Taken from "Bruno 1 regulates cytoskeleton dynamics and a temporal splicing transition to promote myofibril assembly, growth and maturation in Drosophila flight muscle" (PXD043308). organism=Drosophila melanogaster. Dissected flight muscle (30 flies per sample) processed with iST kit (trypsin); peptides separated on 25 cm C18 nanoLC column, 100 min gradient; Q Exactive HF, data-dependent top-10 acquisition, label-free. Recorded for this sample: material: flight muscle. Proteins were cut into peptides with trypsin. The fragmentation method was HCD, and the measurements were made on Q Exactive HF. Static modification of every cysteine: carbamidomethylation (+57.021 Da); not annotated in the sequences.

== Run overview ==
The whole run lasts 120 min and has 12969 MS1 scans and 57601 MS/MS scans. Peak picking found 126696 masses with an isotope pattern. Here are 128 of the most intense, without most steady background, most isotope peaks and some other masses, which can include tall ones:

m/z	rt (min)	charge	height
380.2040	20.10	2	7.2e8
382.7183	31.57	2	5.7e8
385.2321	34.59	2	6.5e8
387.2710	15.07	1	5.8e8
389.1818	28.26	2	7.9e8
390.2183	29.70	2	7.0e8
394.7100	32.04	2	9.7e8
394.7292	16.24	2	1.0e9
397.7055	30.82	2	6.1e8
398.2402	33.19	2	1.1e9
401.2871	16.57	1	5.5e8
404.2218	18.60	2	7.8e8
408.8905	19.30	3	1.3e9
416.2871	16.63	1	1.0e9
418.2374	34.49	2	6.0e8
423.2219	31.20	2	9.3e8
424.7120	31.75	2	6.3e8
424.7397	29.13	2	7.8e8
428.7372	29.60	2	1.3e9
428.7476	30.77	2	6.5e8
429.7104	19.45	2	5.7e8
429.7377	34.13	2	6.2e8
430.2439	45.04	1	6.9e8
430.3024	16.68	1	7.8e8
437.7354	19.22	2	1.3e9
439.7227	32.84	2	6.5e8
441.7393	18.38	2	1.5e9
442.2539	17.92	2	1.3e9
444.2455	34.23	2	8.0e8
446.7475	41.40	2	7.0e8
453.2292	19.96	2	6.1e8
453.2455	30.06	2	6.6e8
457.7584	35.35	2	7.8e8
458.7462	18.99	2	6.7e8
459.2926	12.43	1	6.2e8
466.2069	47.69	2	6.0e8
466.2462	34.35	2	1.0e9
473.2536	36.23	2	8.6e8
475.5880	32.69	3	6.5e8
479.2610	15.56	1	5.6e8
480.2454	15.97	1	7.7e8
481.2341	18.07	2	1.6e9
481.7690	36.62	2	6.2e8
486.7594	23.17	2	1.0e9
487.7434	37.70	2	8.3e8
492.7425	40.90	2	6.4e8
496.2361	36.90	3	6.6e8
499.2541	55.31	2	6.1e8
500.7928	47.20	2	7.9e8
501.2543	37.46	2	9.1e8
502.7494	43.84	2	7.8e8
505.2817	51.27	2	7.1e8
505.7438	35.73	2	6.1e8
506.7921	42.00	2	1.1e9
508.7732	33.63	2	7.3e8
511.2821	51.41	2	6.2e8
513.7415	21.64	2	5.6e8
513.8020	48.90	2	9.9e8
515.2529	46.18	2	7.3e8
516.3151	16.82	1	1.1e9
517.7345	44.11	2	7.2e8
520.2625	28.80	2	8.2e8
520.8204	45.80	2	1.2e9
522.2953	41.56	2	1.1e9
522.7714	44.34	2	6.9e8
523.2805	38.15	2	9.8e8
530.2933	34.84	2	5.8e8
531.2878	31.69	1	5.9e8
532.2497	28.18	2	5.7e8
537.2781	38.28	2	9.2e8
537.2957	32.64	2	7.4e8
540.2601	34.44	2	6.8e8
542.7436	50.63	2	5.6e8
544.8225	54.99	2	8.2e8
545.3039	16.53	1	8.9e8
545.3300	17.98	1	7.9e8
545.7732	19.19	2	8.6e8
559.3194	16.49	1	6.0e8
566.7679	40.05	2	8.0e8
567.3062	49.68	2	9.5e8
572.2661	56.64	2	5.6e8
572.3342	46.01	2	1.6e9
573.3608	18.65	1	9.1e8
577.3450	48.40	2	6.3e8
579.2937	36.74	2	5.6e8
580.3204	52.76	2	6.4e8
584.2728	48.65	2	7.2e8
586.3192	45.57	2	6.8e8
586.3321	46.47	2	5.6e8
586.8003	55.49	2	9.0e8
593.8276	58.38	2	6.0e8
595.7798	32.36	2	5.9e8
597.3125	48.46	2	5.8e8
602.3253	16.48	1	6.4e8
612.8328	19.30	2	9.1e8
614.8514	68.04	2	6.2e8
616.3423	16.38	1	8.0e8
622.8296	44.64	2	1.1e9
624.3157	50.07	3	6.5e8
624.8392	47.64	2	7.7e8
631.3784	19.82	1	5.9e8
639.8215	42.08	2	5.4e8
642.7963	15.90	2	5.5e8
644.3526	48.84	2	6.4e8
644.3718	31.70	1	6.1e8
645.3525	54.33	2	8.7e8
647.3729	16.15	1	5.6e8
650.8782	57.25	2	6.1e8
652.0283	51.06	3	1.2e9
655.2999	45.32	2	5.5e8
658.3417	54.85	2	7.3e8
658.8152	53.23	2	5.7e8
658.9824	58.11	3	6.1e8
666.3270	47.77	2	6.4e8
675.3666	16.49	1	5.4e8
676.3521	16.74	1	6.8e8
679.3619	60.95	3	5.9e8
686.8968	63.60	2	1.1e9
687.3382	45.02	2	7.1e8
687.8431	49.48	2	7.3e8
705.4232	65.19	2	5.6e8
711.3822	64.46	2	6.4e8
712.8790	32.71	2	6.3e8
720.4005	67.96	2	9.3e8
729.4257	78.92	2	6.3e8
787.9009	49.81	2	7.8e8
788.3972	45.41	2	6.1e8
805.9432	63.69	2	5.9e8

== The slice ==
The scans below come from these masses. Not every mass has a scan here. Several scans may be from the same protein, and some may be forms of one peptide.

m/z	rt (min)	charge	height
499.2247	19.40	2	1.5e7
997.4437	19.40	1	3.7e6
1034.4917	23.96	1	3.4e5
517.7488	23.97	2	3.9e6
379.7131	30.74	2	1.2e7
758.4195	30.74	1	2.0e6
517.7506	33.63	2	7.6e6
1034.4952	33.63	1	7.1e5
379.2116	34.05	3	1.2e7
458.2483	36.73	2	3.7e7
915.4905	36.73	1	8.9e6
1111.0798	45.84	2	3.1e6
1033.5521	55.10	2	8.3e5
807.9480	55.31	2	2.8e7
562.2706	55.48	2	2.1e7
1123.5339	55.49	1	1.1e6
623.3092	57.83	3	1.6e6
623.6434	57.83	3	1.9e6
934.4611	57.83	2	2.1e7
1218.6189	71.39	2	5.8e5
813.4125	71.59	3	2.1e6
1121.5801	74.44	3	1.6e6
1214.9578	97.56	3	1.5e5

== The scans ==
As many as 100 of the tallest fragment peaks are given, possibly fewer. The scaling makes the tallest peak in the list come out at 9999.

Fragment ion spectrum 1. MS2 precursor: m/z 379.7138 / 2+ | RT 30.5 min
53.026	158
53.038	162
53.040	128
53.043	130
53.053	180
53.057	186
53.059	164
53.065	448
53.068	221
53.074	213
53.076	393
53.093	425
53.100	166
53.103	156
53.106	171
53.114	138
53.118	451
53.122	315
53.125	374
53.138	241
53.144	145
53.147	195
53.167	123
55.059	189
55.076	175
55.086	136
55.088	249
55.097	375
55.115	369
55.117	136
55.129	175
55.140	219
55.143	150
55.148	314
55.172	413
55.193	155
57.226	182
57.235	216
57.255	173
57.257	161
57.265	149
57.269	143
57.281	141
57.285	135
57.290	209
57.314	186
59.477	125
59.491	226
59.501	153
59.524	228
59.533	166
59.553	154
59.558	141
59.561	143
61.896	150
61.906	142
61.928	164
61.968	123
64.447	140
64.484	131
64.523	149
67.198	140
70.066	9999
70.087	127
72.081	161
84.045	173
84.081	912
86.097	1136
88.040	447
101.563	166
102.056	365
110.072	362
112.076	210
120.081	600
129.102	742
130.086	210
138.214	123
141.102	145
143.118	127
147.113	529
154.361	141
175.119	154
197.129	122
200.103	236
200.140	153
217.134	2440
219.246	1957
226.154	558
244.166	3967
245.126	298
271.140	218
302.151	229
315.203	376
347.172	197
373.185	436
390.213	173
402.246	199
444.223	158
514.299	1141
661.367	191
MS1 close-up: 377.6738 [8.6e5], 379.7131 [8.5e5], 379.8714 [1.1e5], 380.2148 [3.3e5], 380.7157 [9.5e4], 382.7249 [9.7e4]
Identified fragments:
147.113 y1
244.166 y2
315.203 y3
514.299 y6
661.367 y7
245.126 b2
302.151 b3
373.185 b4
444.223 b5
129.102 y1-H2O
130.086 y1-NH3
226.154 y2-H2O
217.134 a2
200.103 int GAA
271.140 int GAAA
347.172 int FGAA
70.066 P immonium
84.081 K-NH3 immonium
120.081 F immonium
Candidate: PFGAAAPK
Certainty: high
Not ruled out: none close
From: PDZ and LIM domain protein Zasp (Zasp52, A1ZA47)

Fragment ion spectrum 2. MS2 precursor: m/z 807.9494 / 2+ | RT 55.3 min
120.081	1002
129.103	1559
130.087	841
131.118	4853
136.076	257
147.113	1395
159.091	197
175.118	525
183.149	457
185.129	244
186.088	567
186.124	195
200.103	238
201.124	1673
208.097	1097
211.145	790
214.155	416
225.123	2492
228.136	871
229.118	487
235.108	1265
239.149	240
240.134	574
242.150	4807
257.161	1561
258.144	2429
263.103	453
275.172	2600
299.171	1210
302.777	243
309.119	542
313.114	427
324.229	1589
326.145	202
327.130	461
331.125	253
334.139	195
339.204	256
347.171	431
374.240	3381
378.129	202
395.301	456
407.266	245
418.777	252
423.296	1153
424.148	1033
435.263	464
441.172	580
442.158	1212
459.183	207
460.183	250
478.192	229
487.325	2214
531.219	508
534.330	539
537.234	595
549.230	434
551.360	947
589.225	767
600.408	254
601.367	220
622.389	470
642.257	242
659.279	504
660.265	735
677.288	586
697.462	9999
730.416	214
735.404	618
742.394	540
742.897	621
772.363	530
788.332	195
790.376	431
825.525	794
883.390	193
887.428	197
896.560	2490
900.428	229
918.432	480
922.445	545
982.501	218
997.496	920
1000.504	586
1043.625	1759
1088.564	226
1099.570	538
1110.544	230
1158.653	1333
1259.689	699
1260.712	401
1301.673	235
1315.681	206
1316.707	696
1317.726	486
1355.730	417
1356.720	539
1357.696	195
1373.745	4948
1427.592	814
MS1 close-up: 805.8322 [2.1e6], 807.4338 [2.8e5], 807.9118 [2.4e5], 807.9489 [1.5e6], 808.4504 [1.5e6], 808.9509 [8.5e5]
Identified fragments:
147.113 y1
275.172 y2
374.240 y3
487.325 y4
600.408 y5
697.462 y6
825.525 y7
896.560 y8
1043.625 y9
1158.653 y10
1373.745 y13
242.150 b2
299.171 b3
790.376 b8
918.432 b9
129.103 y1-H2O
130.087 y1-NH3
257.161 y2-H2O
258.144 y2-NH3
1355.730 y13-H2O
1356.720 y13-NH3
742.394 y14-H2O(2+)
742.897 y14-NH3(2+)
225.123 b2-NH3
772.363 b8-H2O
900.428 b9-H2O
214.155 a2
183.149 int PL-CO
186.088 int QG
200.103 int AQ
211.145 int PL
228.136 int VQ
235.108 int DF-CO
263.103 int DF
324.229 int PLL
331.125 int GGTD
334.139 int DFA
339.204 int QPL
347.171 int FAQ
423.296 int PLLV
551.360 int PLLVQ
120.081 F immonium
Candidate: LQGGTDFAQPLLVQK
Certainty: high
Not ruled out: none close
From: PDZ and LIM domain protein Zasp (Zasp52, A1ZA47)

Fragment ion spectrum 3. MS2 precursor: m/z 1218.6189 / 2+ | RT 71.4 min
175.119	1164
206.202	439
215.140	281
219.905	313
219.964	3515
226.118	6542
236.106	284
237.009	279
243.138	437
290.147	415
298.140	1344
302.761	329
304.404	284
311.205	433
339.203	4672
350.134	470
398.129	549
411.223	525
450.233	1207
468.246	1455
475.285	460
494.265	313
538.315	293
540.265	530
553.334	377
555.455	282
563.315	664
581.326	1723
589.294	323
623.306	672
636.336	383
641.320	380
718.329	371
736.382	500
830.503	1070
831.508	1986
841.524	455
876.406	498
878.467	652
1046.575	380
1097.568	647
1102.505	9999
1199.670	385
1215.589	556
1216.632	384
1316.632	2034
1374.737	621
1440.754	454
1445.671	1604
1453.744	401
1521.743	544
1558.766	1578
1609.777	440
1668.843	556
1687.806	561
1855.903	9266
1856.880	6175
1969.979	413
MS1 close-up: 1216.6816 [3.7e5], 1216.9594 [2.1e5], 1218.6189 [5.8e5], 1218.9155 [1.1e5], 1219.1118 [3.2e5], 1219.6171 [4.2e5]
Identified fragments:
175.119 y1
290.147 y2
589.294 y5
718.329 y6
876.406 y8
1102.505 y10
1215.589 y11
1316.632 y12
1445.671 y13
1558.766 y14
1687.806 y15
1855.903 y17
1097.568 y20(2+)
243.138 b2
468.246 b4
581.326 b5
878.467 b8
450.233 b4-H2O
563.315 b5-H2O
215.140 a2
553.334 a5
226.118 int PQ
298.140 int PAE
339.203 int LPQ
411.223 int LPAE
540.265 int PAELE
636.336 int PQLPAE
641.320 int PAELET
Candidate: ELPQLPAELETIPEASEAVEDR
Certainty: fairly high
Not ruled out: none close
From: PDZ and LIM domain protein Zasp (Zasp52, A1ZA47)

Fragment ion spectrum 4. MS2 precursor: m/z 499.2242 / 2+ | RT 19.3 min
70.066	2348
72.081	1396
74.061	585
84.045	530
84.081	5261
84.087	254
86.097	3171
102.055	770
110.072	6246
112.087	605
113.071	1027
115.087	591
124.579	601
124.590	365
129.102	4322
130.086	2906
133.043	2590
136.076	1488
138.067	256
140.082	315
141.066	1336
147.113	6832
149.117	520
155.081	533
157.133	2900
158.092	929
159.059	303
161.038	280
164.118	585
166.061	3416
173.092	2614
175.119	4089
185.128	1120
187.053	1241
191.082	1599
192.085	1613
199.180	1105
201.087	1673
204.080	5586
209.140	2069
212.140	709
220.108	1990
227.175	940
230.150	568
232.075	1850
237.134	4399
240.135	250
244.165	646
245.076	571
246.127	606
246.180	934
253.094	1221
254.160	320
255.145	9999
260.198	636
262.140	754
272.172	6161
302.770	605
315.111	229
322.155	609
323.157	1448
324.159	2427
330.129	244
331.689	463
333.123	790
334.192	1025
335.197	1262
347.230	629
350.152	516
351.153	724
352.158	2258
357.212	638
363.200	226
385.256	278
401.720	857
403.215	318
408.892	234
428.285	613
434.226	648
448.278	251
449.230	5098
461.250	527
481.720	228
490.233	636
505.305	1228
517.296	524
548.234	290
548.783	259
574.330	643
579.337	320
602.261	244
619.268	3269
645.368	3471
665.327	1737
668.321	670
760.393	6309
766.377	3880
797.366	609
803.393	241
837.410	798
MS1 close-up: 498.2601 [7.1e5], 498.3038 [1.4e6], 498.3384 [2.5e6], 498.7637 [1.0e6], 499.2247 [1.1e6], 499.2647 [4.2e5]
Identified fragments:
147.113 y1
260.198 y2
347.230 y3
448.278 y4
505.305 y5
665.327 y6
766.377 y7
837.410 y8
232.075 b2
333.123 b3
129.102 y1-H2O
130.086 y1-NH3
324.159 y6-H2O(2+)
315.111 b3-H2O
133.043 a1
204.080 a2
74.061 T immonium
84.081 K-NH3 immonium
86.097 L/I immonium
Candidate: CATCGTSLK
Certainty: high
Not ruled out: none close
From: PDZ and LIM domain protein Zasp (Zasp52, A1ZA47)
Looks chimeric with: VHDALNATR (2+, m/z 498.77): y1 175.119, b2 237.134, y4 461.250, y5 574.330, y6 645.368, y7 760.393

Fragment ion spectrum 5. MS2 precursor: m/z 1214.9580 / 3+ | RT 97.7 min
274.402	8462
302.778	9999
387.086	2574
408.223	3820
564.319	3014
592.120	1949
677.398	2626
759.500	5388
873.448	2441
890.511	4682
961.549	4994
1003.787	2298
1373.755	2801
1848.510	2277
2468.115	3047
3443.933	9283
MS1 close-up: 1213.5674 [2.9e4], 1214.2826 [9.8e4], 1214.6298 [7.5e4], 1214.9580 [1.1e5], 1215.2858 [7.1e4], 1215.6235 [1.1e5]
Identified fragments:
408.223 y3
564.319 y5
677.398 y6
890.511 y9
961.549 y10
873.448 b8
2468.115 b23
Candidate: QYNTPVGIYSDESIAETLSAQAEVLAGGVLGVNFK as its M+2 isotope
Certainty: low
Not ruled out: none close
From: PDZ and LIM domain protein Zasp (Zasp52, A1ZA47), if the peptide is right

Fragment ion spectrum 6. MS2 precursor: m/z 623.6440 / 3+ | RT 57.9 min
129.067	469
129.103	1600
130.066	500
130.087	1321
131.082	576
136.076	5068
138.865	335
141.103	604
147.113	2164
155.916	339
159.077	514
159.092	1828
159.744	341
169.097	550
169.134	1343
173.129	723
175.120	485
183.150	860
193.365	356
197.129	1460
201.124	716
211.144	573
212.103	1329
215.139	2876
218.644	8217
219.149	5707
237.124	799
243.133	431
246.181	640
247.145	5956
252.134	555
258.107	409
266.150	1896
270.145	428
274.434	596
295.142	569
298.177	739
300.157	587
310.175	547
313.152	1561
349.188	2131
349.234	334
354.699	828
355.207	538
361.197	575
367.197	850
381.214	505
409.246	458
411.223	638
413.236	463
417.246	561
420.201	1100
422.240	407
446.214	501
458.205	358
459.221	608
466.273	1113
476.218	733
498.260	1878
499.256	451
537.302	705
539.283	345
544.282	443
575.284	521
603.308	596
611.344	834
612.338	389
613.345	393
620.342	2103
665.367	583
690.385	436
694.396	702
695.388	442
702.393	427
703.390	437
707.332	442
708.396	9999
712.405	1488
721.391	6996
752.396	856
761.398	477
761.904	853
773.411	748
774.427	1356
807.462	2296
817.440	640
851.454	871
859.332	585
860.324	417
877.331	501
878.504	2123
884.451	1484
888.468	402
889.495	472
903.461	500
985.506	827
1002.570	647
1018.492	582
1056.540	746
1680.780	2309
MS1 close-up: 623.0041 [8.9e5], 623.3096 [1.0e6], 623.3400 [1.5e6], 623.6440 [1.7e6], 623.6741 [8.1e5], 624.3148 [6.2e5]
Identified fragments:
147.113 y1
310.175 y2
411.223 y3
498.260 y4
611.344 y5
708.396 y6
354.699 y6(2+)
807.462 y7
878.504 y8
159.077 b2
877.331 b8
129.103 y1-H2O
130.087 y1-NH3
690.385 y6-H2O
859.332 b8-H2O
860.324 b8-NH3
131.082 a2
298.177 int PLS
136.076 Y immonium
Candidate: SAQECVDSLAVPLSTYK as its M+1 isotope
Certainty: high
Not ruled out: none close
From: PDZ and LIM domain protein Zasp (Zasp52, A1ZA47)

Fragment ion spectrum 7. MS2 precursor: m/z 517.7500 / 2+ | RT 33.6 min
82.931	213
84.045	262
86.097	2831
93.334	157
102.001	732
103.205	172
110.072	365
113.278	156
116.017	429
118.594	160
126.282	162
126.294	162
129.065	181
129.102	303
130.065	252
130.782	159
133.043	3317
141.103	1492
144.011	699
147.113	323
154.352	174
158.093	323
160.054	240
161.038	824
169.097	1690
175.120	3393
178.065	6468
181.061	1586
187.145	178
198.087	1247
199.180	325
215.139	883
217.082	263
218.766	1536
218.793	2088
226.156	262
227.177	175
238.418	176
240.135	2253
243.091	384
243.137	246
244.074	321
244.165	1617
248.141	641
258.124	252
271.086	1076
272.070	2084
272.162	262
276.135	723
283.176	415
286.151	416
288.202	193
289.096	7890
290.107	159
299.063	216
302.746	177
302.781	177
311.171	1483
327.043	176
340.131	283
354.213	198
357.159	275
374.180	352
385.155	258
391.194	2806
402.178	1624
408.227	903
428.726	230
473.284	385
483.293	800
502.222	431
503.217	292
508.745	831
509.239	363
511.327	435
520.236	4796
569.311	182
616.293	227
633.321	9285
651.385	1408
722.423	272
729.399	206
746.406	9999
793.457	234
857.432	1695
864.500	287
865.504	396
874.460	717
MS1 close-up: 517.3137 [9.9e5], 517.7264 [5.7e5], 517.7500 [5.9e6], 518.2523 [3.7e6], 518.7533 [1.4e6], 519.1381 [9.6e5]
Identified fragments:
175.120 y1
391.194 y3
520.236 y4
633.321 y5
746.406 y6
874.460 y7
289.096 b2
402.178 b3
158.093 y1-NH3
286.151 y2-H2O
502.222 y4-H2O
616.293 y5-NH3
857.432 y7-NH3
428.726 y7-H2O(2+)
271.086 b2-H2O
272.070 b2-NH3
385.155 b3-NH3
133.043 a1
508.745 precursor-H2O(2+)
509.239 precursor-NH3(2+)
199.180 int IL-CO
217.082 int ES
227.177 int IL
84.045 E-H2O immonium
86.097 L/I immonium
Candidate: CQILESER
Certainty: high
Not ruled out: none close
From: PDZ and LIM domain protein Zasp (Zasp52, A1ZA47)

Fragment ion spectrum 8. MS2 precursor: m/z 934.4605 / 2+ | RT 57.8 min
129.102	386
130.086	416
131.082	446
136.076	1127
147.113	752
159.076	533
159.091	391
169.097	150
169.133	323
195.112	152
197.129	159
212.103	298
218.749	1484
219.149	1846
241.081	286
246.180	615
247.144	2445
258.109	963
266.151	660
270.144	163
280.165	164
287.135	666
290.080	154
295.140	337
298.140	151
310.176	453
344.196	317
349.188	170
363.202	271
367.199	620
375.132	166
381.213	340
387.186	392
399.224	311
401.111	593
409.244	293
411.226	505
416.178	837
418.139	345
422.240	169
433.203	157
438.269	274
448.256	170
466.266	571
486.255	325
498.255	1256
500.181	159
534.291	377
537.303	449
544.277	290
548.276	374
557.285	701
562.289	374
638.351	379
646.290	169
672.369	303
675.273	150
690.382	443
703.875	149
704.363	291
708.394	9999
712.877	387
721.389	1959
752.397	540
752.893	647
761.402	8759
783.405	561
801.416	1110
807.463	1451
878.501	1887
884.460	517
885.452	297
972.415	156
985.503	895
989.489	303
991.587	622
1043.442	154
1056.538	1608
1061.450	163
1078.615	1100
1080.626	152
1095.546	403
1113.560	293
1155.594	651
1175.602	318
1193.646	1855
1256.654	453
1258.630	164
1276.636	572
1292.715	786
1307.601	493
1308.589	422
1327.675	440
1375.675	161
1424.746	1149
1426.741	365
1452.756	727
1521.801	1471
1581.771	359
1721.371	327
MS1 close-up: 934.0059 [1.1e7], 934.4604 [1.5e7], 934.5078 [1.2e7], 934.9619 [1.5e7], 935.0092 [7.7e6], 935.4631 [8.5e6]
Identified fragments:
147.113 y1
310.176 y2
411.226 y3
498.255 y4
708.394 y6
807.463 y7
878.501 y8
991.587 y9
1078.615 y10
1193.646 y11
1292.715 y12
1452.756 y13
1581.771 y14
159.076 b2
287.135 b3
416.178 b4
675.273 b6
1061.450 b10
129.102 y1-H2O
130.086 y1-NH3
690.382 y6-H2O
638.351 y12-NH3(2+)
972.415 b9-H2O
1043.442 b10-H2O
131.082 a2
375.132 int CVD
387.186 int DSLA
399.224 int PLST
418.139 int QEC
562.289 int PLSTY
136.076 Y immonium
Candidate: SAQECVDSLAVPLSTYK
Certainty: high
Not ruled out: none close
From: PDZ and LIM domain protein Zasp (Zasp52, A1ZA47)
Looks chimeric with: VFVPPATVATYPNTYVK (2+, m/z 934.01): y2 246.180, b2 247.144, y3 409.244, y6 721.389, y8 985.503, y9 1056.538, y11 1256.654, y13 1424.746, y14 1521.801

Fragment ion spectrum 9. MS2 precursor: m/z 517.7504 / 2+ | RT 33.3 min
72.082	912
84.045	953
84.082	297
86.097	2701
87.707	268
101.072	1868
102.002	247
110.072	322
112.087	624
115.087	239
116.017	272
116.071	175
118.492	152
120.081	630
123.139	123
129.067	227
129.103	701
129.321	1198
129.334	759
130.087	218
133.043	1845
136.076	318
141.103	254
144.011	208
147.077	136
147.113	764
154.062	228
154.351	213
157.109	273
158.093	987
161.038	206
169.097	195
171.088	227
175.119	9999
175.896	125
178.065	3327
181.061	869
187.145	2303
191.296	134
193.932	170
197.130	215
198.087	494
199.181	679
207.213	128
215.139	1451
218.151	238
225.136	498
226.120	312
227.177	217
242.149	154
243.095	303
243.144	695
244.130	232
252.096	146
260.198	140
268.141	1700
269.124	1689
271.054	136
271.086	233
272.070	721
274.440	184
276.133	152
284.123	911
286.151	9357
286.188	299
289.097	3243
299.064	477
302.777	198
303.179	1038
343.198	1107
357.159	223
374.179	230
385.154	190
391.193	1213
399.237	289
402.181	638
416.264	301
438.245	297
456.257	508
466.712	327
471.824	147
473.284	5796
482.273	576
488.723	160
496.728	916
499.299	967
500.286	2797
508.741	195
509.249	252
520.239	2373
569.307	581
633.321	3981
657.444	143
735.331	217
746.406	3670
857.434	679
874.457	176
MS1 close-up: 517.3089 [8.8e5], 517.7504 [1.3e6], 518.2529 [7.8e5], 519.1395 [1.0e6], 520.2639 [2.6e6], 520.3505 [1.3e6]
The same precursor as scan 7 and at about the same time. Shared peaks include that scan's b2, b3, y1, y3, y4, y5, y6 and y7.
Identified fragments:
175.119 y1
391.193 y3
520.239 y4
633.321 y5
746.406 y6
874.457 y7
289.097 b2
402.181 b3
157.109 y1-H2O
158.093 y1-NH3
286.151 y2-H2O
857.434 y7-NH3
271.086 b2-H2O
272.070 b2-NH3
385.154 b3-NH3
133.043 a1
508.741 precursor-H2O(2+)
199.181 int IL-CO
227.177 int IL
242.149 int QI
84.045 E-H2O immonium
86.097 L/I immonium
101.072 Q immonium
112.087 R-NH3 immonium
Candidate: CQILESER
Certainty: high
Not ruled out: none close
From: PDZ and LIM domain protein Zasp (Zasp52, A1ZA47)

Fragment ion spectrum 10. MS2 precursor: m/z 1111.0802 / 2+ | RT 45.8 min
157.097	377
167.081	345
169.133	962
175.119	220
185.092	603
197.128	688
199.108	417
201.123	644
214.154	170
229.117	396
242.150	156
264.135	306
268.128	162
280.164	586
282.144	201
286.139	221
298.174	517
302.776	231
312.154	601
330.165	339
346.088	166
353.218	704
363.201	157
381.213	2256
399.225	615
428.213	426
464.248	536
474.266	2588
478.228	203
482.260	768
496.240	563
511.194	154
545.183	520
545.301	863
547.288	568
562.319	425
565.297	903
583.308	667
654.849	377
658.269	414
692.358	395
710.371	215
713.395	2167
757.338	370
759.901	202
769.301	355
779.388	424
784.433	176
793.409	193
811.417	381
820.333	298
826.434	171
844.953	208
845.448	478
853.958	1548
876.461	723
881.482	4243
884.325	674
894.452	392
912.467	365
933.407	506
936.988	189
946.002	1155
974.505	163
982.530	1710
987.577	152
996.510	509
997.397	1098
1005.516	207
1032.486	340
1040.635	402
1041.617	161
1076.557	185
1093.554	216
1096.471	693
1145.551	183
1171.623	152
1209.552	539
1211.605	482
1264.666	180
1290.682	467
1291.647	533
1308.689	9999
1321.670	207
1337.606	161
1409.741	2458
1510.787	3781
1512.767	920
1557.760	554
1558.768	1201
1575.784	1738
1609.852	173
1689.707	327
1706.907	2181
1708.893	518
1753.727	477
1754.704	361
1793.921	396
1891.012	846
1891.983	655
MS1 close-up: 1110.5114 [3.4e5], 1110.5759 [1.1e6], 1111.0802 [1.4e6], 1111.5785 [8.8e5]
Identified fragments:
175.119 y1
474.266 y4
545.301 y5
713.395 y7
784.433 y8
881.482 y9
982.530 y10
1308.689 y13
654.849 y13(2+)
1409.741 y14
1510.787 y15
1609.852 y16
1706.907 y17
853.958 y17(2+)
1793.921 y18
1891.012 y19
946.002 y19(2+)
996.510 y20(2+)
229.117 b2
330.165 b3
710.371 b7
811.417 b8
912.467 b9
1093.554 y11-NH3
547.288 y11-NH3(2+)
1290.682 y13-H2O
1291.647 y13-NH3
844.953 y17-H2O(2+)
845.448 y17-NH3(2+)
936.988 y19-H2O(2+)
312.154 b3-H2O
496.240 b5-H2O
692.358 b7-H2O
793.409 b8-H2O
894.452 b9-H2O
1321.670 b13-H2O
201.123 a2
157.097 int PS-CO
167.081 int PS-H2O
169.133 int PV-CO
185.092 int PS
197.128 int PV
199.108 int TP
264.135 int PSP-H2O
268.128 int TPS-H2O
280.164 int VTP-H2O
282.144 int PSP
286.139 int TPS
298.174 int VTP
381.213 int PSPV
399.225 int PVTT
428.213 int TPTQ
482.260 int PSPVT
583.308 int PSPVTT
Candidate: EVTPSPVTTPTQTPAPAAPTTR as its M+1 isotope
Certainty: high
Not ruled out: none close
From: PDZ and LIM domain protein Zasp (Zasp52, A1ZA47)

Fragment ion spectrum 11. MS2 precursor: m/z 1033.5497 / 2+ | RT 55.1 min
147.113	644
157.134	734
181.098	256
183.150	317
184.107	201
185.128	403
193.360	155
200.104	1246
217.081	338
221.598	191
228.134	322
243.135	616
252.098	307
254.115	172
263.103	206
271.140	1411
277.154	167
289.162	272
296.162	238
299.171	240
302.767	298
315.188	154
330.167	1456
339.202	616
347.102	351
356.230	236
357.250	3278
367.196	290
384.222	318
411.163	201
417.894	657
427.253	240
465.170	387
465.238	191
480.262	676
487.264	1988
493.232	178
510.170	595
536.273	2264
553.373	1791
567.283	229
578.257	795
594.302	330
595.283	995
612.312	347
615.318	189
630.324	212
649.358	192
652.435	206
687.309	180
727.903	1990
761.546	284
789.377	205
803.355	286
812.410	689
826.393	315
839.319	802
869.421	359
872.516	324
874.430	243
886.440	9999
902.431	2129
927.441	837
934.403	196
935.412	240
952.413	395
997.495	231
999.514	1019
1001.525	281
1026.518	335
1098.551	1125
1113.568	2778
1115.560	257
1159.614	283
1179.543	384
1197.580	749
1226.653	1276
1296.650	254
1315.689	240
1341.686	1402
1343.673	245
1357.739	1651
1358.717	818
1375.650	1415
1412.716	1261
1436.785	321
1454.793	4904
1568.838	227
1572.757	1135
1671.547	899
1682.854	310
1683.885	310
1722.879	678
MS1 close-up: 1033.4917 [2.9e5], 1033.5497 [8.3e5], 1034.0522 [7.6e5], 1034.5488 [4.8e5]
Identified fragments:
147.113 y1
357.250 y3
553.373 y5
652.435 y6
872.516 y8
1357.739 y13
1454.793 y14
727.903 y14(2+)
1568.838 y15
1682.854 y16
200.104 b2
271.140 b3
384.222 b4
612.312 b6
1436.785 y14-H2O
254.115 b3-NH3
367.196 b4-NH3
480.262 b5-H2O
594.302 b6-H2O
595.283 b6-NH3
789.377 b8-NH3
356.230 a4
296.162 int PPT
299.171 int AIN
Candidate: QAAINNPPTGTEGYVPVPIK
Certainty: high
Not ruled out: none close
From: PDZ and LIM domain protein Zasp (Zasp52, A1ZA47)

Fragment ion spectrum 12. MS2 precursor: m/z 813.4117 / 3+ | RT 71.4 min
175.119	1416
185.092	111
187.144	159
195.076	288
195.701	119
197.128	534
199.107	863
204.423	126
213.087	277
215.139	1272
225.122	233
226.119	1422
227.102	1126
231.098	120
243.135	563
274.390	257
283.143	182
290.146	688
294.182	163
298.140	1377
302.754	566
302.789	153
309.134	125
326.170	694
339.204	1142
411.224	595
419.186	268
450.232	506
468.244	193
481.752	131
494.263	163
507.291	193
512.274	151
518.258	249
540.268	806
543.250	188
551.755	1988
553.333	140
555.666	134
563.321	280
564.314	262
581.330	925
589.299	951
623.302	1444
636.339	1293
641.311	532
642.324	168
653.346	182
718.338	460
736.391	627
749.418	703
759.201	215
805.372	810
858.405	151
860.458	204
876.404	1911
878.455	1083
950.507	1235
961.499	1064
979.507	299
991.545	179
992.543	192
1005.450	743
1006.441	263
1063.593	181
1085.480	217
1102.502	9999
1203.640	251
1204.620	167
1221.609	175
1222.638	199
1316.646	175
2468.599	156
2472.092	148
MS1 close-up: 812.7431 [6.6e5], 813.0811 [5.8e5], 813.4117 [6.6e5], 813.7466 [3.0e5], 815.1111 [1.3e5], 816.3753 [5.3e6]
Identified fragments:
175.119 y1
290.146 y2
419.186 y3
518.258 y4
589.299 y5
718.338 y6
805.372 y7
876.404 y8
1005.450 y9
1102.502 y10
551.755 y10(2+)
1316.646 y12
243.135 b2
468.244 b4
581.330 b5
749.418 b7
878.455 b8
991.545 b9
858.405 y8-H2O
1085.480 y10-NH3
543.250 y10-NH3(2+)
225.122 b2-H2O
450.232 b4-H2O
563.321 b5-H2O
860.458 b8-H2O
1203.640 b11-H2O
1204.620 b11-NH3
215.139 a2
553.333 a5
199.107 int PE-CO
213.087 int ET-H2O
226.119 int PQ
227.102 int PE
231.098 int ET
298.140 int PAE
339.204 int LPQ
411.224 int LPAE
507.291 int PQLPA
540.268 int PAELE
636.339 int PQLPAE
641.311 int PAELET
992.543 b9 M+1
Candidate: ELPQLPAELETIPEASEAVEDR as its M+2 isotope
Certainty: high
Not ruled out: none close
From: PDZ and LIM domain protein Zasp (Zasp52, A1ZA47)

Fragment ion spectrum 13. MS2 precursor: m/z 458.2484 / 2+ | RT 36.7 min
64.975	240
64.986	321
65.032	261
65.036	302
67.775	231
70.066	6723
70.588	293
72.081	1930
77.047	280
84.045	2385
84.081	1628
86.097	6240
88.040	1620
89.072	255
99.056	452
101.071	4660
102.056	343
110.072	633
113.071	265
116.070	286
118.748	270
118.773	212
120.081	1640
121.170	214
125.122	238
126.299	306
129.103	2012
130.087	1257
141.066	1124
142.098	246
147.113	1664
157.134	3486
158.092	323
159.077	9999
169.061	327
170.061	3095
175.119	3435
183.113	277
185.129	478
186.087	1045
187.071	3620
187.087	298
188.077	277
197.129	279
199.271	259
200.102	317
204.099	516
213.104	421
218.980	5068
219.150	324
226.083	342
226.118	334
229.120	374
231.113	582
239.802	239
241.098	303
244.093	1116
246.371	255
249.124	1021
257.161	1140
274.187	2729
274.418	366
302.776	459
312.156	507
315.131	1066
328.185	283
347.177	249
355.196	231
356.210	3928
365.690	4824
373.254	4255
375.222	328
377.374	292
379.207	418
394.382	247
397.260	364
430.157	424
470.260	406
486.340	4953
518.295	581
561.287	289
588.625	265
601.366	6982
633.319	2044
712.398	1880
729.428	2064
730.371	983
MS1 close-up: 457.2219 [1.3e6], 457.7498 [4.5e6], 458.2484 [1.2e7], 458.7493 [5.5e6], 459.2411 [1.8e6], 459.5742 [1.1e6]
Identified fragments:
175.119 y1
274.187 y2
373.254 y3
486.340 y4
601.366 y5
729.428 y6
187.071 b2
315.131 b3
430.157 b4
158.092 y1-NH3
257.161 y2-NH3
712.398 y6-NH3
356.210 y6-H2O(2+)
169.061 b2-H2O
88.040 a1
159.077 a2
200.102 int AQ
229.120 int DI
244.093 int QD
328.185 int DIV
72.081 V immonium
84.045 Q-NH3 immonium
86.097 L/I immonium
101.071 Q immonium
Candidate: DAQDIVVR
Certainty: high
Not ruled out: none close
From: PDZ and LIM domain protein Zasp (Zasp52, A1ZA47)

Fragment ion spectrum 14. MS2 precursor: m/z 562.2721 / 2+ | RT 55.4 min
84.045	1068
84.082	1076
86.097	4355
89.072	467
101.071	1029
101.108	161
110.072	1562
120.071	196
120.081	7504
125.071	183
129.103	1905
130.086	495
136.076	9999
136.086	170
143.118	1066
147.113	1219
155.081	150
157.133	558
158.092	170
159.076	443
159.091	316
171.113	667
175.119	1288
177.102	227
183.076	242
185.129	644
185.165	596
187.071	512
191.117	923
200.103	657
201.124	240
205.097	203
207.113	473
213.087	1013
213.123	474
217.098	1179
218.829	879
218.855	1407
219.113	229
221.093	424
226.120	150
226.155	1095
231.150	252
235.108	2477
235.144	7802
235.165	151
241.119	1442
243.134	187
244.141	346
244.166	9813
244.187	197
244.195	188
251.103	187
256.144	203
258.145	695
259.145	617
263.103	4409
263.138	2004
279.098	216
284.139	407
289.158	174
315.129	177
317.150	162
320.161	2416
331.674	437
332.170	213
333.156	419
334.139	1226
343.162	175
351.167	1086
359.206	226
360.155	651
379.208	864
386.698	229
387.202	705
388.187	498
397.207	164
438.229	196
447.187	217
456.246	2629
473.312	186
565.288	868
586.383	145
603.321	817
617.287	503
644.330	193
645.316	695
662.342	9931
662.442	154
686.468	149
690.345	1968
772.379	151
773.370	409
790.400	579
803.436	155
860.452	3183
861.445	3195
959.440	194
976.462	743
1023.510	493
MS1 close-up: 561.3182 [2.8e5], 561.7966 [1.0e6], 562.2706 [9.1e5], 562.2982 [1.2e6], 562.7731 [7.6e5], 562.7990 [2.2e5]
Identified fragments:
175.119 y1
379.208 y3
565.288 y4
662.342 y5
331.674 y5(2+)
790.400 y6
861.445 y7
976.462 y8
263.103 b2
334.139 b3
158.092 y1-NH3
645.316 y5-NH3
773.370 y6-NH3
959.440 y8-NH3
235.108 a2
315.129 int DAQ
84.045 Q-NH3 immonium
101.071 Q immonium
120.081 F immonium
159.091 W immonium
Candidate: FDAQPWGFR
Certainty: high
Not ruled out: none close
From: PDZ and LIM domain protein Zasp (Zasp52, A1ZA47)
Looks chimeric with: VYGISFPDPK (2+, m/z 561.80): y1 147.113, y2 244.166, b2 263.138, b3 320.161, y4 456.246, y6 690.345, y8 860.452, y9 1023.510

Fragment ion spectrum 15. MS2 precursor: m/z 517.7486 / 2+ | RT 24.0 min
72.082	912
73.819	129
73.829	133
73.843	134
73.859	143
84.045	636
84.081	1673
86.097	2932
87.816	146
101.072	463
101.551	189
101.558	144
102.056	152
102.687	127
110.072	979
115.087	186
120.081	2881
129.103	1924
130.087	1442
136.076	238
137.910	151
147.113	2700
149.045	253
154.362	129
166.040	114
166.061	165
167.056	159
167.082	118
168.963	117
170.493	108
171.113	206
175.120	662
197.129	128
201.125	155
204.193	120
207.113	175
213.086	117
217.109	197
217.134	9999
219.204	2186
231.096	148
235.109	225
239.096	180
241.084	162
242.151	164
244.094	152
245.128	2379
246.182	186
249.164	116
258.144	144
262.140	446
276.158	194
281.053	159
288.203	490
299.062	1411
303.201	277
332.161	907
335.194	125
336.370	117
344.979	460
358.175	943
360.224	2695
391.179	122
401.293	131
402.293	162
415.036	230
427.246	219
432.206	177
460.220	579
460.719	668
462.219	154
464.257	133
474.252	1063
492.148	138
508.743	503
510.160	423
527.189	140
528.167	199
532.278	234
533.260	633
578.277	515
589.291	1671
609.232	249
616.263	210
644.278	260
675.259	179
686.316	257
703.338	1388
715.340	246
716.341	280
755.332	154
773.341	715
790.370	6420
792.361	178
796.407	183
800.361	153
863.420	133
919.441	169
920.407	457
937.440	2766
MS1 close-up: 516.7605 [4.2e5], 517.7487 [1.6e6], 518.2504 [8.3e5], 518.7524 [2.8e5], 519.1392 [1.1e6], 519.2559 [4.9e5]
Identified fragments:
147.113 y1
246.182 y2
303.201 y3
360.224 y4
532.278 y6
589.291 y7
703.338 y8
790.370 y9
937.440 y10
245.128 b2
332.161 b3
129.103 y1-H2O
130.087 y1-NH3
686.316 y8-NH3
773.341 y9-NH3
920.407 y10-NH3
460.220 y10-H2O(2+)
217.134 a2
508.743 precursor-H2O(2+)
207.113 int FS-CO
235.109 int FS
72.082 V immonium
84.081 K-NH3 immonium
120.081 F immonium
460.719 y10-H2O(2+) M+1
Candidate: PFSNGGDGGVK
Certainty: high
Not ruled out: none close
From: PDZ and LIM domain protein Zasp (Zasp52, A1ZA47)

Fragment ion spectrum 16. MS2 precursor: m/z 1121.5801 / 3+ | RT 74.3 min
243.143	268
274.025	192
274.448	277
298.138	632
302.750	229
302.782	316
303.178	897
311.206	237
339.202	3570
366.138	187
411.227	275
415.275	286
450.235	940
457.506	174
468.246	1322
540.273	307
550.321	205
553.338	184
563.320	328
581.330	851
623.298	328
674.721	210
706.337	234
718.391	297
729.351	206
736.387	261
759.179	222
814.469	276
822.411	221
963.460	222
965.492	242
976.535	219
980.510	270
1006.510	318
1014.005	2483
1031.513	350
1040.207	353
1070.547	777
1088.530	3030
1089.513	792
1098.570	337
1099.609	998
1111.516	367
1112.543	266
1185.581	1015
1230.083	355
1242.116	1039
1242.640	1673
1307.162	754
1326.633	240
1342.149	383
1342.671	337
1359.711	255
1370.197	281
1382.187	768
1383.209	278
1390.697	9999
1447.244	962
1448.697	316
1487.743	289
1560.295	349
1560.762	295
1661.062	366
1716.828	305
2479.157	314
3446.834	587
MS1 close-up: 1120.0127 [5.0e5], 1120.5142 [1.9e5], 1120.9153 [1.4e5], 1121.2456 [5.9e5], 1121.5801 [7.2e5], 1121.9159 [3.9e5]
Identified fragments:
303.178 y2
814.469 y7
1099.609 y9
550.321 y9(2+)
965.492 y17(2+)
1014.005 y18(2+)
1070.547 y19(2+)
1185.581 y21(2+)
1242.116 y22(2+)
1342.149 y24(2+)
1390.697 y25(2+)
1447.244 y26(2+)
1040.207 y28(3+)
468.246 b4
581.330 b5
1112.543 y20-NH3(2+)
1382.187 y25-NH3(2+)
450.235 b4-H2O
563.320 b5-H2O
553.338 a5
298.138 int PAE
339.202 int LPQ
411.227 int LPAE
Candidate: ELPQLPAELETIPEASEAVEDREGLVIEQR as its M+2 isotope
Certainty: fairly high
Not ruled out: none close
From: PDZ and LIM domain protein Zasp (Zasp52, A1ZA47)

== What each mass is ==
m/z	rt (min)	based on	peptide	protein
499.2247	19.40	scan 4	CATCGTSLK	Zasp52
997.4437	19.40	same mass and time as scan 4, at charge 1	CATCGTSLK	Zasp52
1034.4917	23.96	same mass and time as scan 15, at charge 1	PFSNGGDGGVK	Zasp52
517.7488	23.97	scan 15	PFSNGGDGGVK	Zasp52
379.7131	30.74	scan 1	PFGAAAPK	Zasp52
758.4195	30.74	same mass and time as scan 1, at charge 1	PFGAAAPK	Zasp52
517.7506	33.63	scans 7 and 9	CQILESER	Zasp52
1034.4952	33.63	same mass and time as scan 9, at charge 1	CQILESER	Zasp52
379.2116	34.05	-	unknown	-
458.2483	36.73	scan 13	DAQDIVVR	Zasp52
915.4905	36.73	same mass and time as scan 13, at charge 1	DAQDIVVR	Zasp52
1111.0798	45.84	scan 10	EVTPSPVTTPTQTPAPAAPTTR as its M+1 isotope	Zasp52
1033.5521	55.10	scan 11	QAAINNPPTGTEGYVPVPIK	Zasp52
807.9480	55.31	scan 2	LQGGTDFAQPLLVQK	Zasp52
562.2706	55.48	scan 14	FDAQPWGFR	Zasp52
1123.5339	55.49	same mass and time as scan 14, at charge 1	FDAQPWGFR	Zasp52
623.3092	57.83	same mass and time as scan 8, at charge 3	SAQECVDSLAVPLSTYK	Zasp52
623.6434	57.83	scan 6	SAQECVDSLAVPLSTYK as its M+1 isotope	Zasp52
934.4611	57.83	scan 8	SAQECVDSLAVPLSTYK	Zasp52
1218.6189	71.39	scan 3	ELPQLPAELETIPEASEAVEDR	Zasp52
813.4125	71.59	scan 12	ELPQLPAELETIPEASEAVEDR as its M+2 isotope	Zasp52
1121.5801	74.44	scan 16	ELPQLPAELETIPEASEAVEDREGLVIEQR as its M+2 isotope	Zasp52
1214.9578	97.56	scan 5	QYNTPVGIYSDESIAETLSAQAEVLAGGVLGVNFK as its M+2 isotope (uncertain)	Zasp52, if the peptide is right

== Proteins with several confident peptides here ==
- Scans 1, 2, 3, 4, 6, 7, 8, 9, 10, 11, 12, 13, 14, 15 and 16: 12 peptides of PDZ and LIM domain protein Zasp (Zasp52, A1ZA47). These scans cover residues 14-37, 70-77, 139-149, 308-316, 335-354, 509-516, 737-753, 760-781 and 793-830 of its 2194 residues. Scan 5 may belong here too.